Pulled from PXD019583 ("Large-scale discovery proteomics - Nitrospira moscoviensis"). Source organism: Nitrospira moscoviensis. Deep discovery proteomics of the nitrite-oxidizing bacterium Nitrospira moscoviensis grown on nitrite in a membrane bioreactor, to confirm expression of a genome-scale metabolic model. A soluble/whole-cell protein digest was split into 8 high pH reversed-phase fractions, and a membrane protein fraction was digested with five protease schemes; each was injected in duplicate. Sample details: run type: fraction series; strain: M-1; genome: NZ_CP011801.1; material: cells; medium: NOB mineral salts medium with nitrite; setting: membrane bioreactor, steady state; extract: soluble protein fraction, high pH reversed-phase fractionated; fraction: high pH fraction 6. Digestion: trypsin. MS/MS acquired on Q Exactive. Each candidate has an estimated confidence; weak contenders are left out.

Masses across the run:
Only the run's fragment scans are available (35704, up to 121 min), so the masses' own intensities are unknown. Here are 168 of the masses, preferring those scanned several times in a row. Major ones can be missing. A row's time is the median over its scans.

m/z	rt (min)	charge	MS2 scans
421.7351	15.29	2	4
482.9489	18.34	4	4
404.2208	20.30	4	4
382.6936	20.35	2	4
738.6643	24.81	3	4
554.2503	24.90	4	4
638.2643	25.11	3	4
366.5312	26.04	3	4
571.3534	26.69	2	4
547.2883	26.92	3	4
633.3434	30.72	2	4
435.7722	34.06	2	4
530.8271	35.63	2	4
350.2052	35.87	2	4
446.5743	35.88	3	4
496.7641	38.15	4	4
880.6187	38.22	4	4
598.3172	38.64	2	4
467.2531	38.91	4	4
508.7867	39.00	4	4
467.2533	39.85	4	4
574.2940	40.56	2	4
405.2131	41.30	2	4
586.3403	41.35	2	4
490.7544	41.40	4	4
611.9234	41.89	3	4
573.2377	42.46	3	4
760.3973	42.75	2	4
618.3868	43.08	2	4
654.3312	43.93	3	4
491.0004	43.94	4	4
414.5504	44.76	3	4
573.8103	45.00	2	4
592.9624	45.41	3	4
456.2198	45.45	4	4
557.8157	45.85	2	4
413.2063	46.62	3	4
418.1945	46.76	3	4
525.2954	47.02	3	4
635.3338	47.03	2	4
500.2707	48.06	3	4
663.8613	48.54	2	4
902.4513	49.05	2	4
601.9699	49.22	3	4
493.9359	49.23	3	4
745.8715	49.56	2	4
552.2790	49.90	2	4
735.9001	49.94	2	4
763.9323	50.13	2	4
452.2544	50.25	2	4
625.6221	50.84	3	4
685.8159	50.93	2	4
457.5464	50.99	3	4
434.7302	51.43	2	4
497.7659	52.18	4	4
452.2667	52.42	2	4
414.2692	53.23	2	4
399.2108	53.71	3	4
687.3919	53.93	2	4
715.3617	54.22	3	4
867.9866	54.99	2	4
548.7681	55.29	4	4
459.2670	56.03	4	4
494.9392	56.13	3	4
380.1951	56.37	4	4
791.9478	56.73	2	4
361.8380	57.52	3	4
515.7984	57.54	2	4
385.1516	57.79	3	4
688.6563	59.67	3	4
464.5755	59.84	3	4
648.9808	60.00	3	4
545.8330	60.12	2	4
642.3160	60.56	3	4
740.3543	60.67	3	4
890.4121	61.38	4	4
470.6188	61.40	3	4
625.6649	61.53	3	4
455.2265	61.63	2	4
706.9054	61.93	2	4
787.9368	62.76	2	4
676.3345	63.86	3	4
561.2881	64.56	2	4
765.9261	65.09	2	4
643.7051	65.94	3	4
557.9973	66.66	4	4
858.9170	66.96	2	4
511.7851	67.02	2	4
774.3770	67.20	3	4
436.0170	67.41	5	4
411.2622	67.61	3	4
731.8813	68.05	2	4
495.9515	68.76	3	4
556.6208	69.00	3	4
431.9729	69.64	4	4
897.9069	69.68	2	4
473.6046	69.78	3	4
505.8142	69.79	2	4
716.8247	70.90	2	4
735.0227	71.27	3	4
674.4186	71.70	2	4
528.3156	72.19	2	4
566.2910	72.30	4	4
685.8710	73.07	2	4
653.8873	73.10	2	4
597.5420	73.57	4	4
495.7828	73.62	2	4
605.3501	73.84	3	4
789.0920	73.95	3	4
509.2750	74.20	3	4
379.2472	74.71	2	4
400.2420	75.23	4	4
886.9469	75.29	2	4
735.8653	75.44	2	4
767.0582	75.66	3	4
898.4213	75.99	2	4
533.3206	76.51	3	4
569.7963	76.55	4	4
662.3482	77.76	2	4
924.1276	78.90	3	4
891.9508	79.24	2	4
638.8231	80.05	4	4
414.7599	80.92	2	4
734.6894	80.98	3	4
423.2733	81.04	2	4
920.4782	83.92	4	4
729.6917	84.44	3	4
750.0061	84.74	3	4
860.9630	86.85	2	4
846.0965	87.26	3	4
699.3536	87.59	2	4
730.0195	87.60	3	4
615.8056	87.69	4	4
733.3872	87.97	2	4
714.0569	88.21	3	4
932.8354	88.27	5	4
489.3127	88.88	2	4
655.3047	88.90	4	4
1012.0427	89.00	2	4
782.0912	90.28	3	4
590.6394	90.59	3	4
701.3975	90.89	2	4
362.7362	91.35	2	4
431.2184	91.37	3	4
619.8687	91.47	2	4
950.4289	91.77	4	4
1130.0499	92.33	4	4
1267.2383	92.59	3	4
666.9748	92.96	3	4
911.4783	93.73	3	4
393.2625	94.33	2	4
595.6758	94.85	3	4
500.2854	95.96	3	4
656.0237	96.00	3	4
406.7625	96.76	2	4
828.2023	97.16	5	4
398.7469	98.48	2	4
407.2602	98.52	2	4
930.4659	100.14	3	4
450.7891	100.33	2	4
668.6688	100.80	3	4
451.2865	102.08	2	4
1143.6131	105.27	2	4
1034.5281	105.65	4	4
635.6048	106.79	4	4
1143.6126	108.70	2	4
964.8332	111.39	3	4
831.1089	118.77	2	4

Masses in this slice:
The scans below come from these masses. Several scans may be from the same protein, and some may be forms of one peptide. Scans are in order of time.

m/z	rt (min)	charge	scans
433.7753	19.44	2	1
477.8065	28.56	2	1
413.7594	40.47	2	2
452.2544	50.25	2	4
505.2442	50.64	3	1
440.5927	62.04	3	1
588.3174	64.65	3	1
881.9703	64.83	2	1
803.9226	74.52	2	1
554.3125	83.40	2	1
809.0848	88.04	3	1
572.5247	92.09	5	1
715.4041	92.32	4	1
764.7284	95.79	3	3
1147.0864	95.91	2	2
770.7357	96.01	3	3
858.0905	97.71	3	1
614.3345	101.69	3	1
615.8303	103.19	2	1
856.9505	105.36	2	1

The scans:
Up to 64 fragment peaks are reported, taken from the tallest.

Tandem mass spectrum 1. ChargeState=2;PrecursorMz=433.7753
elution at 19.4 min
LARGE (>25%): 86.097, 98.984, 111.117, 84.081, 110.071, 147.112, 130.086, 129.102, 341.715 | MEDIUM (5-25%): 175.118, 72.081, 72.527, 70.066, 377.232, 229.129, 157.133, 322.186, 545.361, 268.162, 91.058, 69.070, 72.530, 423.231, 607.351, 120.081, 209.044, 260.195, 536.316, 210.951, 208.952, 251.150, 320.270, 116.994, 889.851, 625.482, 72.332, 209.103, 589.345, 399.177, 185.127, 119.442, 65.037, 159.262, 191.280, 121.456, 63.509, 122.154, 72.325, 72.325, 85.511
Match: IAHLTALK, 99%
Protein: Chlorite dismutase (cld1, A0A0K2GA28)
Fragment matches: 86.097 is immonium L/I; 84.081 is immonium K-NH3; 110.071 is immonium H; 147.112 is y1; 130.086 is y1-NH3; 129.102 is y1-H2O; 341.715 is y6(2+); 377.232 is y7(2+); 157.133 is a2; 322.186 is b3; 545.361 is y5; 423.231 is AHLT internal; 607.351 is b6; 260.195 is y2; 536.316 is b5; 251.150 is HL internal; 209.103 is AH internal; 589.345 is b6-H2O; 185.127 is b2

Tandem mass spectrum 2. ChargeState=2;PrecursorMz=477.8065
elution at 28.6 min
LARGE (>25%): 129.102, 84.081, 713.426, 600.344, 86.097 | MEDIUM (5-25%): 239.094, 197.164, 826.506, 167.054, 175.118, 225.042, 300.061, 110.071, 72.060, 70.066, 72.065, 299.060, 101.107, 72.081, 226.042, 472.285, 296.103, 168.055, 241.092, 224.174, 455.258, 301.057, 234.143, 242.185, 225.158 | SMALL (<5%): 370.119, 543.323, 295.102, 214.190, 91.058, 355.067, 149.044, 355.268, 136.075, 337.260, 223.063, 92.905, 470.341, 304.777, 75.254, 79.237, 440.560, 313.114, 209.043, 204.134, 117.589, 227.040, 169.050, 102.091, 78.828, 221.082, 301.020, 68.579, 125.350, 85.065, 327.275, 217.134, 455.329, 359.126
Match: KILGAPSLR, 99%
Protein: Aspartate-semialdehyde dehydrogenase (asd, A0A0K2G9M1)
Fragment matches: 84.081 is immonium K-NH3; 713.426 is y7; 600.344 is y6; 86.097 is immonium L/I; 826.506 is y8; 175.118 is y1; 70.066 is immonium P; 101.107 is a1; 472.285 is y4; 224.174 is b2-H2O; 455.258 is y4-NH3; 242.185 is b2; 225.158 is b2-NH3; 543.323 is y5; 214.190 is a2; 355.268 is b3; 337.260 is b3-H2O; 327.275 is a3

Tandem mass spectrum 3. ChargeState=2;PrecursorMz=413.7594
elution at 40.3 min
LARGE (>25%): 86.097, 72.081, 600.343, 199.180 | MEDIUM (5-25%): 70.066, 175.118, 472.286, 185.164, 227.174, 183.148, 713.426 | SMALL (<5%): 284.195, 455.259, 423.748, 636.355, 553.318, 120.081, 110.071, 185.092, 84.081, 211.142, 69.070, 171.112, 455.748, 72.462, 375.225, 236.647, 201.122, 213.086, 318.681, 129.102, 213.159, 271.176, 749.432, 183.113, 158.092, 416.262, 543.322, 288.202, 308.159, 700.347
Compared with scan 2, the neutral mass is about 128.09 Da lighter. Shared peaks include that scan's y1, y4, y5, y6 and y7. Moved by the same mass: that scan's b3 to 227.174 (b2 here).
Match: ILGAPSLR, 99%
Protein: Aspartate-semialdehyde dehydrogenase (asd, A0A0K2G9M1)
Fragment matches: 86.097 is immonium L/I; 600.343 is y6; 199.180 is a2; 70.066 is immonium P; 175.118 is y1; 472.286 is y4; 227.174 is b2; 713.426 is y7; 284.195 is b3; 455.259 is y4-NH3; 185.092 is PS internal; 171.112 is LG internal; 236.647 is y4(2+); 201.122 is SL internal; 271.176 is y2-NH3; 183.113 is SL-H2O internal; 158.092 is y1-NH3; 543.322 is y5; 288.202 is y2

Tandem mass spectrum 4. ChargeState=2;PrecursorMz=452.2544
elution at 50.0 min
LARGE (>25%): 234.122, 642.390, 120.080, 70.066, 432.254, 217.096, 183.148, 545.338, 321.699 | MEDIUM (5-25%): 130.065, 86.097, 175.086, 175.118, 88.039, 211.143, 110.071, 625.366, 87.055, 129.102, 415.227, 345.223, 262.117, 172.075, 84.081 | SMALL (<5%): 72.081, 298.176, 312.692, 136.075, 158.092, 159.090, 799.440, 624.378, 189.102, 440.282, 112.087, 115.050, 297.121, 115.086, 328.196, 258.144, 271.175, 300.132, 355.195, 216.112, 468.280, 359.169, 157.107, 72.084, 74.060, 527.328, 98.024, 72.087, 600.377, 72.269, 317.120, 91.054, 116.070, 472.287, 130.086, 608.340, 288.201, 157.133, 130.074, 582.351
Match: NFPLSGLR, 99%
Protein: Aspartate-semialdehyde dehydrogenase (asd, A0A0K2G9M1)
Fragment matches: 234.122 is a2; 642.390 is y6; 120.080 is immonium F; 70.066 is immonium P; 432.254 is y4; 183.148 is PL-CO internal; 545.338 is y5; 321.699 is y6(2+); 86.097 is immonium L/I; 175.118 is y1; 211.143 is PL internal; 625.366 is y6-NH3; 87.055 is a1; 415.227 is y4-NH3; 345.223 is y3; 262.117 is b2; 298.176 is PLS internal; 312.692 is y6-H2O(2+); 158.092 is y1-NH3; 624.378 is y6-H2O; 112.087 is immonium R-NH3; 328.196 is y3-NH3; 258.144 is LSG internal; 271.175 is y2-NH3; 355.195 is PLSG internal; 468.280 is PLSGL internal; 359.169 is b3; 157.107 is y1-H2O; 527.328 is y5-H2O; 288.201 is y2

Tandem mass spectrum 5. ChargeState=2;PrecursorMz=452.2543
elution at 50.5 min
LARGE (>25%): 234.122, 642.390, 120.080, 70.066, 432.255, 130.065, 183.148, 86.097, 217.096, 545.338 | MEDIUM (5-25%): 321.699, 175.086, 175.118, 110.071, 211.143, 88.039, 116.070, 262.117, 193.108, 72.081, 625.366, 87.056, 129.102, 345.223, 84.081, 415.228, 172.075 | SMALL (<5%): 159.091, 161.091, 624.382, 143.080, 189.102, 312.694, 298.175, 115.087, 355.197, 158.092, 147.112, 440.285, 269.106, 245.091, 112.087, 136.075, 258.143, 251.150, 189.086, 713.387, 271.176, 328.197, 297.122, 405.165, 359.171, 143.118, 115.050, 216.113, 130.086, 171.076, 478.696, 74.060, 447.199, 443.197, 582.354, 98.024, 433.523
Same precursor as scan 4 and at about the same time. The peaks in common include that scan's b2, b3, y1, y3, y4, y5, y6 and y6(2+).
Match: NFPLSGLR, 99%
Protein: Aspartate-semialdehyde dehydrogenase (asd, A0A0K2G9M1)
Fragment matches: 234.122 is a2; 642.390 is y6; 120.080 is immonium F; 70.066 is immonium P; 432.255 is y4; 183.148 is PL-CO internal; 86.097 is immonium L/I; 545.338 is y5; 321.699 is y6(2+); 175.118 is y1; 211.143 is PL internal; 262.117 is b2; 625.366 is y6-NH3; 87.056 is a1; 345.223 is y3; 415.228 is y4-NH3; 624.382 is y6-H2O; 312.694 is y6-H2O(2+); 298.175 is PLS internal; 355.197 is PLSG internal; 158.092 is y1-NH3; 245.091 is b2-NH3; 112.087 is immonium R-NH3; 258.143 is LSG internal; 271.176 is y2-NH3; 328.197 is y3-NH3; 359.171 is b3

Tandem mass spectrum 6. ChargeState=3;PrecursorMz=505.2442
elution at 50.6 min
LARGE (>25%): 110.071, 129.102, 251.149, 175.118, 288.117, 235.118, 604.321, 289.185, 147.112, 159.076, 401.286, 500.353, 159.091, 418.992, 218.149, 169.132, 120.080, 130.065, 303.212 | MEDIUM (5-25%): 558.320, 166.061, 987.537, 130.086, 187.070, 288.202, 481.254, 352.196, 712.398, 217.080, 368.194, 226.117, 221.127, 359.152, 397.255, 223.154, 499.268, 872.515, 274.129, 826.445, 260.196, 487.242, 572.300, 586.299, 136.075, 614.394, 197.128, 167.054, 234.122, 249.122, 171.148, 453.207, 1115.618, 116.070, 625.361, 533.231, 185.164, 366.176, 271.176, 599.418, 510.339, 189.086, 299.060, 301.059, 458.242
Match: DAEWWSLAHDKR, 80% / other, 20%
Protein: Chlorite dismutase (cld1, A0A0K2GA28), if the peptide is right
Fragment matches: 110.071 is immonium H; 175.118 is y1; 288.117 is a3; 159.076 is a2; 159.091 is immonium W; 303.212 is y2; 187.070 is b2; 826.445 is y7; 458.242 is WSLA internal
Apparently also in the isolation window: IHTFLSTSDIHLK (3+, m/z 504.61): 147.112 is y1; 251.149 is b2; 260.196 is y2; 352.196 is b3; 397.255 is y3; 499.268 is b4; 510.339 is y4; 712.398 is y6

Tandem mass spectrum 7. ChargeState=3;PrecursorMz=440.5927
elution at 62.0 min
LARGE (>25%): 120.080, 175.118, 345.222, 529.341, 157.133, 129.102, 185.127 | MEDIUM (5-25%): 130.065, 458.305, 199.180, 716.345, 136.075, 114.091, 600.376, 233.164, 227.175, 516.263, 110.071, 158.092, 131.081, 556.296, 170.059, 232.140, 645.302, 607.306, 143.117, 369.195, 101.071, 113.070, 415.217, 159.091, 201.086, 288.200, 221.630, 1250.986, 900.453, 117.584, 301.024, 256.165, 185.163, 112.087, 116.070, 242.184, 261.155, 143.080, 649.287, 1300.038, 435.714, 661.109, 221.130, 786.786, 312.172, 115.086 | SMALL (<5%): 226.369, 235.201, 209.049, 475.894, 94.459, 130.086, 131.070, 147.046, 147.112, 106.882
Match: IKYSDIAALGIR, 99%
Protein: Uncharacterized protein (NITMOv2_0830, A0A0K2G8J5)
Fragment matches: 175.118 is y1; 345.222 is y3; 529.341 is y5; 458.305 is y4; 136.075 is immonium Y; 600.376 is y6; 158.092 is y1-NH3; 607.306 is b5; 288.200 is y2; 256.165 is IAA internal; 112.087 is immonium R-NH3; 242.184 is b2
Apparently also in the isolation window: GTFLALAEFHGR (3+, m/z 440.23): 232.140 is y2; 369.195 is y3; 516.263 is y4; 645.302 is y5; 716.345 is y6

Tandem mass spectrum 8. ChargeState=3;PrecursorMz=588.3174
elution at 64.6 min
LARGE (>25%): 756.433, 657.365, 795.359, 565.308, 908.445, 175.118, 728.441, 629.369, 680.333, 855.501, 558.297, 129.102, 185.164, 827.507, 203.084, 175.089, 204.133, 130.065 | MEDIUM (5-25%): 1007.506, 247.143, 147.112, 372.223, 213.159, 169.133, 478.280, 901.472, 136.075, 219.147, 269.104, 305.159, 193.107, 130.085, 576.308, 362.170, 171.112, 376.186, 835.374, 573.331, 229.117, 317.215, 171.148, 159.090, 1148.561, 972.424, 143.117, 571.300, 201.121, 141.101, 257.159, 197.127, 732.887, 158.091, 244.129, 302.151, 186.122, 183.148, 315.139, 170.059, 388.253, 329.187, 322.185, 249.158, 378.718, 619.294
Match: RLGSSGVVVIDDSGVFR, 99%
Protein: Aspartate-semialdehyde dehydrogenase (asd, A0A0K2G9M1)
Fragment matches: 756.433 is b8; 657.365 is b7; 795.359 is y7; 565.308 is y5; 908.445 is y8; 175.118 is y1; 728.441 is a8; 629.369 is a7; 680.333 is y6; 855.501 is b9; 558.297 is b6; 185.164 is VI-CO internal; 827.507 is a9; 1007.506 is y9; 247.143 is VF internal; 213.159 is VI internal; 478.280 is y4; 219.147 is VF-CO internal; 305.159 is y2-NH3; 171.112 is LG internal; 229.117 is ID internal; 143.117 is LG-CO internal; 201.121 is ID-CO internal; 158.091 is y1-NH3; 244.129 is SGV internal; 329.187 is b7(2+); 322.185 is y2; 378.718 is b8(2+)
Apparently also in the isolation window: MAVLAEHLNDVGQALGK (3+, m/z 589.31): 147.112 is y1; 203.084 is b2; 204.133 is y2; 302.151 is b3; 317.215 is y3; 388.253 is y4; 573.331 is y6; 901.472 is y9

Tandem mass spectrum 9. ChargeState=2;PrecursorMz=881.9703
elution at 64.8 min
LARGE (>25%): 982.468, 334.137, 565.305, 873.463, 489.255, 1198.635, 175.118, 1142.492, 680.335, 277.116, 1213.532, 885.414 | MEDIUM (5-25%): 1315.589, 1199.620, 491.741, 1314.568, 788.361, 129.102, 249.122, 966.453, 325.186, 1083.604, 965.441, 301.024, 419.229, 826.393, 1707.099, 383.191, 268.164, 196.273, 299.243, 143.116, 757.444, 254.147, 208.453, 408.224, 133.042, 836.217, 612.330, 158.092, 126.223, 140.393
Same neutral mass as scan 8, at another charge and at about the same time. The peaks in common include that scan's y1, y5 and y6.
Match: RLGSSGVVVIDDSGVFR, 60% / other, 40%
Protein: Aspartate-semialdehyde dehydrogenase (asd, A0A0K2G9M1), if the peptide is right
Fragment matches: 565.305 is y5; 873.463 is precursor-NH3(2+); 1198.635 is b12; 175.118 is y1; 680.335 is y6; 1083.604 is b11; 158.092 is y1-NH3
Apparently also in the isolation window: FEGLTAC(+57.02)PPPSDWQR (2+, m/z 880.90): 277.116 is b2; 334.137 is b3; 489.255 is y3; 788.361 is y6; 885.414 is y7; 982.468 is y8; 1142.492 is y9; 1213.532 is y10

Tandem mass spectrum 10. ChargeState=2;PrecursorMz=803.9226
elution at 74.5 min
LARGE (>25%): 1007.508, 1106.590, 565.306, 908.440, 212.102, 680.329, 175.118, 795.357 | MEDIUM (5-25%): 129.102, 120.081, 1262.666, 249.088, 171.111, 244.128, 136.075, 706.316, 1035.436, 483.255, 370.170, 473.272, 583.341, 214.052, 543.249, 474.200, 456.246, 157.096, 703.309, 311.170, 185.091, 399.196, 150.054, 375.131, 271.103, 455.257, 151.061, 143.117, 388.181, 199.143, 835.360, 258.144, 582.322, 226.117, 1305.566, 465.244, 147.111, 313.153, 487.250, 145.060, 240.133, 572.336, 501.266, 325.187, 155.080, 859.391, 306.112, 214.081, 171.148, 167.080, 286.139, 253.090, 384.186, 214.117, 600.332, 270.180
Relative to scan 8, this peptide measures about 156.10 Da lighter. Shared peaks include scan 8's y1, y5, y6, y7, y8 and y9. Moved by the same mass: that scan's b7 to 501.266 (b6 here), b8 to 600.332 (b7 here).
Match: LGSSGVVVIDDSGVFR, 99%
Protein: Aspartate-semialdehyde dehydrogenase (asd, A0A0K2G9M1)
Fragment matches: 1007.508 is y9; 565.306 is y5; 908.440 is y8; 680.329 is y6; 175.118 is y1; 795.357 is y7; 129.102 is GV-CO internal; 120.081 is immonium F; 1262.666 is y12; 171.111 is b2; 244.128 is SGV internal; 483.255 is b6-H2O; 473.272 is a6; 157.096 is GV internal; 143.117 is a2; 199.143 is VV internal; 258.144 is b3; 582.322 is b7-H2O; 226.117 is SGV-H2O internal; 145.060 is GS internal; 240.133 is b3-H2O; 572.336 is a7; 501.266 is b6; 171.148 is VV-CO internal; 384.186 is b5-H2O; 600.332 is b7
Apparently also in the isolation window: TM(+15.99)GSVPNVGLMAQAAEEYGSHDK (3+, m/z 803.36): 147.111 is y1; 249.088 is b2; 306.112 is b3; 399.196 is y3; 543.249 is y5; 706.316 is y6; 859.391 is b9; 1035.436 is y9; 1305.566 is y12

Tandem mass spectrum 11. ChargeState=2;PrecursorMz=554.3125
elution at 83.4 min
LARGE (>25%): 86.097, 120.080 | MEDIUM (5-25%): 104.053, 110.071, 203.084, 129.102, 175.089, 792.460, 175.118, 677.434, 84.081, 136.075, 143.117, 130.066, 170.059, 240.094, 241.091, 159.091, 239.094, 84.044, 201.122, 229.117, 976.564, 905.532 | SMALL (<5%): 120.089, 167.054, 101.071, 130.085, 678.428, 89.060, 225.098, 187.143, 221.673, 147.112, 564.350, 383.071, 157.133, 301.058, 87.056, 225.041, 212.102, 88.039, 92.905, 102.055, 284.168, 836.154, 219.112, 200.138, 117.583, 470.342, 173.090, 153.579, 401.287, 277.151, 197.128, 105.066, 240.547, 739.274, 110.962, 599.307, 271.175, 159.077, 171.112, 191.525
Match: MAIDLYLLR, 99%
Protein: Chlorite dismutase (cld1, A0A0K2GA28)
Fragment matches: 86.097 is immonium L/I; 104.053 is immonium M; 203.084 is b2; 175.089 is a2; 792.460 is y6; 175.118 is y1; 677.434 is y5; 136.075 is immonium Y; 201.122 is ID-CO internal; 229.117 is ID internal; 976.564 is y8; 905.532 is y7; 564.350 is y4; 88.039 is immonium D; 401.287 is y3; 277.151 is LY internal; 271.175 is y2-NH3

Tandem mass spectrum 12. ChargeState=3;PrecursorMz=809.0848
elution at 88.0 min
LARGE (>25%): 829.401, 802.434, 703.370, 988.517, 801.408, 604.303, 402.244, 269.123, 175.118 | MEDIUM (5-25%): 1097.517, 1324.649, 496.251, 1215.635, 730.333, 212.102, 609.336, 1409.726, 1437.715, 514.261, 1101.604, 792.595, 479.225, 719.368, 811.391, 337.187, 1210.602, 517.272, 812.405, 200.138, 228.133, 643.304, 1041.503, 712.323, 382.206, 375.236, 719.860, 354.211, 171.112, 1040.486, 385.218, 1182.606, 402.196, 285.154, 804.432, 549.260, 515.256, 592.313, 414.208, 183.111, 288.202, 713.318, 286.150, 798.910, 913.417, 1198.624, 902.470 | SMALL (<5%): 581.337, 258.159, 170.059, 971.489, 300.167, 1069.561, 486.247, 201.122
Match: IREDESVPNGLNLWVVSDNLR, 99%
Protein: Aspartate-semialdehyde dehydrogenase (asd, A0A0K2G9M1)
Fragment matches: 829.401 is b7; 802.434 is y7; 703.370 is y6; 988.517 is y8; 801.408 is a7; 604.303 is y5; 402.244 is y3; 269.123 is PNG internal; 175.118 is y1; 1097.517 is b10; 1324.649 is b12; 496.251 is b4-H2O; 1215.635 is y10; 730.333 is b6; 212.102 is PN internal; 609.336 is PNGLNL internal; 1409.726 is a13; 1437.715 is b13; 514.261 is b4; 1101.604 is y9; 719.368 is b13(2+); 811.391 is b7-H2O; 1210.602 is b11; 517.272 is y4; 812.405 is b14(2+); 200.138 is LN-CO internal; 228.133 is LN internal; 643.304 is b5; 712.323 is b6-H2O; 382.206 is b3-NH3; 171.112 is GL internal; 1040.486 is b9; 385.218 is y3-NH3; 1182.606 is a11; 285.154 is NGL internal; 549.260 is b10(2+); 288.202 is y2; 286.150 is RE internal; 1198.624 is y10-NH3; 902.470 is b16-H2O(2+); 971.489 is y8-NH3; 300.167 is LW internal; 486.247 is y8-NH3(2+)

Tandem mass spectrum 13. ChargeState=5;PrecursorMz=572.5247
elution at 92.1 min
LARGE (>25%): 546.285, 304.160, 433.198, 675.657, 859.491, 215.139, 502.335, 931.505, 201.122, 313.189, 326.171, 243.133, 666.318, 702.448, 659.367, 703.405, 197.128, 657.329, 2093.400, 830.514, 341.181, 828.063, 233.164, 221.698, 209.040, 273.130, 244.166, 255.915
Match: KKPAYTVAILGATGAVGKETLEILEER picked at isotope +1, 60% / other, 40%
Protein: Aspartate-semialdehyde dehydrogenase (asd, A0A0K2G9M1), if the peptide is right
Fragment matches: 546.285 is y4; 304.160 is y2; 433.198 is y3; 859.491 is b8; 659.367 is y5

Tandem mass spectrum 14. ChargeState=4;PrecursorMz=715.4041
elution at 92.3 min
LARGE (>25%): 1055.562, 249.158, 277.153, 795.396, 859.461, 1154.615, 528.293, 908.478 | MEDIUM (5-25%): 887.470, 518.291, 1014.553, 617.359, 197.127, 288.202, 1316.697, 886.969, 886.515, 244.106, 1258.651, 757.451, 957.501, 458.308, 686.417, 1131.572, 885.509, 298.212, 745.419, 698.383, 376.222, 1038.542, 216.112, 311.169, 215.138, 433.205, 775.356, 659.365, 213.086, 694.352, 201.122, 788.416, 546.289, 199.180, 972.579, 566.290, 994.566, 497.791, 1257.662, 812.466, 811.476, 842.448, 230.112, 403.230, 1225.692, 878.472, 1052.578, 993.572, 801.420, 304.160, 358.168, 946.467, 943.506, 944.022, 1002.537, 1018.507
Match: KKPAYTVAILGATGAVGKETLEILEER picked at isotope +1, 90%
Protein: Aspartate-semialdehyde dehydrogenase (asd, A0A0K2G9M1)
Fragment matches: 887.470 is y17(2+) iso1; 1316.697 is y11; 886.969 is y17(2+); 1131.572 is y9; 433.205 is y3; 659.365 is y5; 788.416 is y6; 546.289 is y4; 972.579 is b9; 566.290 is y9(2+); 878.472 is y17-NH3(2+); 304.160 is y2; 943.506 is y18(2+); 1002.537 is y8

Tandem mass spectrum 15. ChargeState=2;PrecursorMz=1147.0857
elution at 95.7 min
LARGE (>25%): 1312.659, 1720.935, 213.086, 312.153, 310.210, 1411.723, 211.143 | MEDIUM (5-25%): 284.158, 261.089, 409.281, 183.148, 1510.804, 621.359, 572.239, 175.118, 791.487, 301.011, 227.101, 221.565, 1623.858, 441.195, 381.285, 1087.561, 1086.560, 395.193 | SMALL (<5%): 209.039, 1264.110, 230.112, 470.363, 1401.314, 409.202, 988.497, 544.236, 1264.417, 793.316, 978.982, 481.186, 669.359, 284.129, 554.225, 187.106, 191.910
Match: MEPDVPLVVPEVNAGALASMPR picked at isotope +1, 90%
Protein: Aspartate-semialdehyde dehydrogenase (asd, A0A0K2G9M1)
Fragment matches: 1312.659 is y13; 1720.935 is y17; 213.086 is PD internal; 312.153 is PDV internal; 310.210 is VPL internal; 1411.723 is y14; 211.143 is PL internal; 261.089 is b2; 409.281 is VPLV internal; 183.148 is PL-CO internal; 1510.804 is y15; 621.359 is PDVPLV internal; 572.239 is b5; 175.118 is y1; 227.101 is EP internal; 1623.858 is y16; 441.195 is EPDV internal; 1087.561 is y11 iso1; 1086.560 is y11; 409.202 is PDVP internal; 544.236 is a5; 554.225 is b5-H2O

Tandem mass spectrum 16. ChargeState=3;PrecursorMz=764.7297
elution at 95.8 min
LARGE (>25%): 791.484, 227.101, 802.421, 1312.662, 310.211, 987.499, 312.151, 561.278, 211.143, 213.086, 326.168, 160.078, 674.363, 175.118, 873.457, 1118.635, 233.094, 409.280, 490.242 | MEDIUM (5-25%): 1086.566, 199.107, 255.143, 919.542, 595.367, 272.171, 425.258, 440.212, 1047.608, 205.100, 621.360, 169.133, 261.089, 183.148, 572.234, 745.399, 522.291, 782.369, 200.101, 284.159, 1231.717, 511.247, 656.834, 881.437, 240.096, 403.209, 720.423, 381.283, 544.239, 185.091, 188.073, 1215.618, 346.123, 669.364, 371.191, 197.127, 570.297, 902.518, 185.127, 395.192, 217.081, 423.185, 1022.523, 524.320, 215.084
Match: MEPDVPLVVPEVNAGALASMPR, 90%
Protein: Aspartate-semialdehyde dehydrogenase (asd, A0A0K2G9M1)
Fragment matches: 802.421 is y8; 1312.662 is y13; 310.211 is VPL internal; 987.499 is y10; 561.278 is y5; 326.168 is VPE internal; 674.363 is y6; 175.118 is y1; 873.457 is y9; 233.094 is a2; 409.280 is VPLV internal; 490.242 is y4; 1086.566 is y11; 255.143 is y2-NH3; 272.171 is y2; 440.212 is PEVN internal; 621.360 is PDVPLV internal; 261.089 is b2; 572.234 is b5; 745.399 is y7; 522.291 is PDVPL internal; 782.369 is b7; 200.101 is AGA internal; 511.247 is PEVNA internal; 656.834 is y13(2+); 881.437 is b8; 403.209 is y3; 544.239 is a5; 1215.618 is y12

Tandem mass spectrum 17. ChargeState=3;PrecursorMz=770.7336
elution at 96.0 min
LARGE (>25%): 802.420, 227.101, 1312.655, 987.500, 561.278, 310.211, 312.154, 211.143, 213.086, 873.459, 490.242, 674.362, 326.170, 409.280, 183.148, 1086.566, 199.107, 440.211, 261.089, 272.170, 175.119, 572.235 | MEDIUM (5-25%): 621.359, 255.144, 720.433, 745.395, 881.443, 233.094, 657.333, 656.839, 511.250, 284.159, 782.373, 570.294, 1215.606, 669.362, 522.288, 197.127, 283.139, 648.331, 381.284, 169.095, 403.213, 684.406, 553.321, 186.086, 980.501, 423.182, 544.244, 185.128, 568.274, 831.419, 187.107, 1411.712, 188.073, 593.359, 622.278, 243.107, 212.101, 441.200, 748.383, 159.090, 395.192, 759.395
Match: MEPDVPLVVP(+15.99)EVNAGALASMPR picked at isotope +2, 55% / MEPDVP(+15.99)LVVPEVNAGALASMPR picked at isotope +2, 30% / other, 15%
The site of the modification is ambiguous.
Protein: Aspartate-semialdehyde dehydrogenase (asd, A0A0K2G9M1)
Fragment matches under the best match: 802.420 is y8; 227.101 is EP internal; 987.500 is y10; 561.278 is y5; 310.211 is VPL internal; 312.154 is PDV internal; 211.143 is PL internal; 213.086 is PD internal; 873.459 is y9; 490.242 is y4; 674.362 is y6; 409.280 is VPLV internal; 183.148 is PL-CO internal; 1086.566 is y11; 199.107 is EP-CO internal; 261.089 is b2; 272.170 is y2; 175.119 is y1; 572.235 is b5; 621.359 is PDVPLV internal; 255.144 is y2-NH3; 745.395 is y7; 881.443 is b8; 233.094 is a2; 657.333 is y6-NH3; 782.373 is b7; 1215.606 is y12; 522.288 is PDVPL internal; 197.127 is VP internal; 403.213 is y3; 186.086 is NA internal; 980.501 is b9; 544.244 is a5; 185.128 is AL internal; 243.107 is NAG internal

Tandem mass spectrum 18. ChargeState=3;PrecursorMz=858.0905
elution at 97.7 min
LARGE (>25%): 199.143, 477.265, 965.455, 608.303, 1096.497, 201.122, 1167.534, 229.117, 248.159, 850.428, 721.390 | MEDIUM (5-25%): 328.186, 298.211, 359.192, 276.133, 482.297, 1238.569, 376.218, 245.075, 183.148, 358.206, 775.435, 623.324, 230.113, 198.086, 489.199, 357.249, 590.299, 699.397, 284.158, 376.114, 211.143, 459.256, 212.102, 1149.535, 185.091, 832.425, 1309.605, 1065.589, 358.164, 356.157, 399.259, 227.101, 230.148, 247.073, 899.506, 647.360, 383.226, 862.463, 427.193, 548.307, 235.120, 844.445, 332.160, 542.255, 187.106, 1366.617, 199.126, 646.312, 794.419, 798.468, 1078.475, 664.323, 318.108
Match: VVVTTFQSVSGTGAAAMDELMTQTK, 99%
Protein: Aspartate-semialdehyde dehydrogenase (asd, A0A0K2G9M1)
Fragment matches: 199.143 is b2; 477.265 is y4; 965.455 is y8; 608.303 is y5; 1096.497 is y9; 201.122 is VT internal; 1167.534 is y10; 248.159 is y2; 850.428 is y7; 721.390 is y6; 298.211 is b3; 359.192 is y3-NH3; 276.133 is FQ internal; 482.297 is b5-H2O; 1238.569 is y11; 376.218 is y3; 245.075 is DE internal; 358.206 is y3-H2O; 775.435 is b7; 230.113 is TQ internal; 489.199 is MDEL internal; 590.299 is y5-H2O; 376.114 is MDE internal; 459.256 is y4-H2O; 212.102 is TQ-H2O internal; 832.425 is y7-H2O; 1309.605 is y12; 399.259 is b4; 230.148 is y2-H2O; 247.073 is MD internal; 862.463 is b8; 844.445 is b8-H2O; 187.106 is SV internal; 1366.617 is y13; 318.108 is AMD internal

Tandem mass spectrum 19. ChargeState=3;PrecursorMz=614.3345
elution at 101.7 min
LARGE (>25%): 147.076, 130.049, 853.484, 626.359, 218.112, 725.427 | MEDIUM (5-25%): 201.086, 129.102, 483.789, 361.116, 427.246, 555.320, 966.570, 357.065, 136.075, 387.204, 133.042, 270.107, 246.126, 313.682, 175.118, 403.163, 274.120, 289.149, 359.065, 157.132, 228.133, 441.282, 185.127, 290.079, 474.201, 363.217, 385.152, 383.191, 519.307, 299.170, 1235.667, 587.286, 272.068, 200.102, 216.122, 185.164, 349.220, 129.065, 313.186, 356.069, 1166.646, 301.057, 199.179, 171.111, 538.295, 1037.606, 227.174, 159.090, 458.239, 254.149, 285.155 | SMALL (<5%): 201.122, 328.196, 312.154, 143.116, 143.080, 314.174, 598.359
Match: KGAALNAVQIAEC(+57.02)LIAAQ, 99%
Protein: Aspartate-semialdehyde dehydrogenase (asd, A0A0K2G9M1)
Fragment matches: 147.076 is y1; 130.049 is y1-NH3; 853.484 is b9; 626.359 is b7; 218.112 is y2; 725.427 is b8; 201.086 is y2-NH3; 483.789 is b10(2+); 361.116 is AEC(+57.02) internal; 427.246 is b9(2+); 555.320 is b6; 966.570 is b10; 387.204 is C(+57.02)LI internal; 133.042 is immonium C(cam); 246.126 is C(+57.02)L-CO internal; 313.682 is b7(2+); 403.163 is EC(+57.02)L internal; 274.120 is C(+57.02)L internal; 289.149 is y3; 157.132 is AL-CO internal; 228.133 is LN internal; 441.282 is b5; 185.127 is AL internal; 290.079 is EC(+57.02) internal; 474.201 is IAEC(+57.02) internal; 363.217 is b8(2+); 385.152 is EC(+57.02)L-H2O internal; 519.307 is b11(2+); 299.170 is ALN internal; 272.068 is EC(+57.02)-H2O internal; 200.102 is y2-H2O; 129.065 is y1-H2O; 313.186 is QIA internal; 1166.646 is b12; 199.179 is LI-CO internal; 171.111 is AV internal; 538.295 is b6-NH3; 1037.606 is b11; 227.174 is LI internal; 458.239 is C(+57.02)LIA internal; 285.155 is NAV internal; 328.196 is b4; 143.116 is AV-CO internal; 143.080 is AA internal; 598.359 is a7

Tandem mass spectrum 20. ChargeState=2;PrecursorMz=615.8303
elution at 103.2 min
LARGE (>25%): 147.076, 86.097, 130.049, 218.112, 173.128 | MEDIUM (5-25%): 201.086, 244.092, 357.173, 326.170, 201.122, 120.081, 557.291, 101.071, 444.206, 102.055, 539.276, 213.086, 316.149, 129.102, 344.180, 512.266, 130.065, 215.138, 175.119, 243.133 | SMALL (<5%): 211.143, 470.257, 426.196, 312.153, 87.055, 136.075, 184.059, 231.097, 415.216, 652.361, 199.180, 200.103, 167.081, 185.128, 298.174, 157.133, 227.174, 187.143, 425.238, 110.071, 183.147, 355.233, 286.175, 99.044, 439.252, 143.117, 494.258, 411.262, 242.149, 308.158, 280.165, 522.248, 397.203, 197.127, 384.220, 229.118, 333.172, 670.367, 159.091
Match: SLDQLIETLAQ, 99%
Protein: Chlorite dismutase (cld1, A0A0K2GA28)
Fragment matches: 147.076 is y1; 86.097 is immonium L/I; 130.049 is y1-NH3; 218.112 is y2; 173.128 is a2; 201.086 is y2-NH3; 244.092 is DQ internal; 357.173 is LDQ internal; 326.170 is IET-H2O internal; 201.122 is b2; 557.291 is b5; 101.071 is immonium Q; 444.206 is b4; 102.055 is immonium E; 539.276 is b5-H2O; 213.086 is ET-H2O internal; 316.149 is b3; 344.180 is IET internal; 215.138 is TL internal; 243.133 is IE internal; 470.257 is LDQL internal; 426.196 is b4-H2O; 231.097 is ET internal; 415.216 is y4-NH3; 652.361 is b6-H2O; 199.180 is LI-CO internal; 200.103 is y2-H2O; 185.128 is LA internal; 157.133 is LA-CO internal; 227.174 is LI internal; 187.143 is TL-CO internal; 355.233 is QLI internal; 286.175 is TLA internal; 242.149 is QL internal; 197.127 is TL-H2O internal; 229.118 is LD internal; 670.367 is b6

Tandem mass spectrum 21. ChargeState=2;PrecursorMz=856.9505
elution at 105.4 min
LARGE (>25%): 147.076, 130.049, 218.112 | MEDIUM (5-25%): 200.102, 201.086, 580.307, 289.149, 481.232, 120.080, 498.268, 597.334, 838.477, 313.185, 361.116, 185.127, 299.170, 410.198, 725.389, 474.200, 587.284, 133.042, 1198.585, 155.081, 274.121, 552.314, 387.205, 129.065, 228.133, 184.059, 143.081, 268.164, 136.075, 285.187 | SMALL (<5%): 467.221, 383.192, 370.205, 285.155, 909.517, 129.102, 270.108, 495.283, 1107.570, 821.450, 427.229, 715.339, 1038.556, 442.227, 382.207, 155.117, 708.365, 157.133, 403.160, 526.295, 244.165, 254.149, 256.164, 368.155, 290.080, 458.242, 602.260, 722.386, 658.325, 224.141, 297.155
Compared with scan 19, the neutral mass is about 128.10 Da lighter. Recurring here: that scan's y1, y2 and y3. Shifted by that mass: that scan's b4 to 200.102 (b3 here), b5 to 313.185 (b4 here), b6 to 427.229 (b5 here), b7 to 498.268 (b6 here), b8 to 597.334 (b7 here).
Match: GAALNAVQIAEC(+57.02)LIAAQ, 99%
Protein: Aspartate-semialdehyde dehydrogenase (asd, A0A0K2G9M1)
Fragment matches: 147.076 is y1; 130.049 is y1-NH3; 218.112 is y2; 200.102 is b3; 201.086 is y2-NH3; 580.307 is b7-NH3; 289.149 is y3; 498.268 is b6; 597.334 is b7; 838.477 is b9; 313.185 is b4; 361.116 is AEC(+57.02) internal; 185.127 is AL internal; 299.170 is ALN internal; 410.198 is b5-NH3; 725.389 is b8; 474.200 is IAEC(+57.02) internal; 133.042 is immonium C(cam); 1198.585 is b12; 274.121 is C(+57.02)L internal; 387.205 is C(+57.02)LI internal; 129.065 is b2; 228.133 is LN internal; 143.081 is AA internal; 370.205 is AALN internal; 285.155 is NAV internal; 909.517 is b10; 821.450 is b9-NH3; 427.229 is b5; 1038.556 is b11; 442.227 is QIAE internal; 708.365 is b8-NH3; 157.133 is AL-CO internal; 403.160 is EC(+57.02)L internal; 256.164 is AAL internal; 290.080 is EC(+57.02) internal; 458.242 is C(+57.02)LIA internal; 658.325 is y6-NH3

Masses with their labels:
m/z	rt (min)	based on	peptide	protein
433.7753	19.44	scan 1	IAHLTALK	cld1
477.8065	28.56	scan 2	KILGAPSLR	asd
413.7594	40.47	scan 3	ILGAPSLR	asd
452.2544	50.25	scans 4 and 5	NFPLSGLR	asd
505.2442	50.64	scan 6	DAEWWSLAHDKR (uncertain)	cld1, if the peptide is right
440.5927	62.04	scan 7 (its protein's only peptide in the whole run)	IKYSDIAALGIR	Uncharacterized protein (A0A0K2G8J5) (rests on one peptide)
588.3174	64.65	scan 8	RLGSSGVVVIDDSGVFR	asd
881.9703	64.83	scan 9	RLGSSGVVVIDDSGVFR (uncertain)	asd, if the peptide is right
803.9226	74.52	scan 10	LGSSGVVVIDDSGVFR	asd
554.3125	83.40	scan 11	MAIDLYLLR	cld1
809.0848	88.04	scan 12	IREDESVPNGLNLWVVSDNLR	asd
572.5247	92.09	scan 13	KKPAYTVAILGATGAVGKETLEILEER picked at isotope +1 (uncertain)	asd, if the peptide is right
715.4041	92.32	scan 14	KKPAYTVAILGATGAVGKETLEILEER picked at isotope +1	asd
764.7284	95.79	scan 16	MEPDVPLVVPEVNAGALASMPR	asd
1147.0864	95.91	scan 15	MEPDVPLVVPEVNAGALASMPR picked at isotope +1	asd
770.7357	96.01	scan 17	MEPDVPLVVP(+15.99)EVNAGALASMPR picked at isotope +2 (site uncertain)	asd
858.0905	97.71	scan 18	VVVTTFQSVSGTGAAAMDELMTQTK	asd
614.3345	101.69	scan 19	KGAALNAVQIAEC(+57.02)LIAAQ	asd
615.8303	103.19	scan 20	SLDQLIETLAQ	cld1
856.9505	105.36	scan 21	GAALNAVQIAEC(+57.02)LIAAQ	asd

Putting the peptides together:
- Scans 1, 11 and 20: 3 peptides of Chlorite dismutase (cld1, A0A0K2GA28). These scans cover residues 95-102, 112-120 and 287-297 of its 297 residues. Scan 6 may belong here too.
- Scans 2, 3, 4, 5, 8, 10, 12, 14, 15, 16, 17, 18, 19 and 21: 11 peptides of Aspartate-semialdehyde dehydrogenase (asd, A0A0K2G9M1). These scans cover residues 4-38, 89-127, 156-180, 226-234 and 303-341 of its 341 residues. Scans 9 and 13 may belong here too.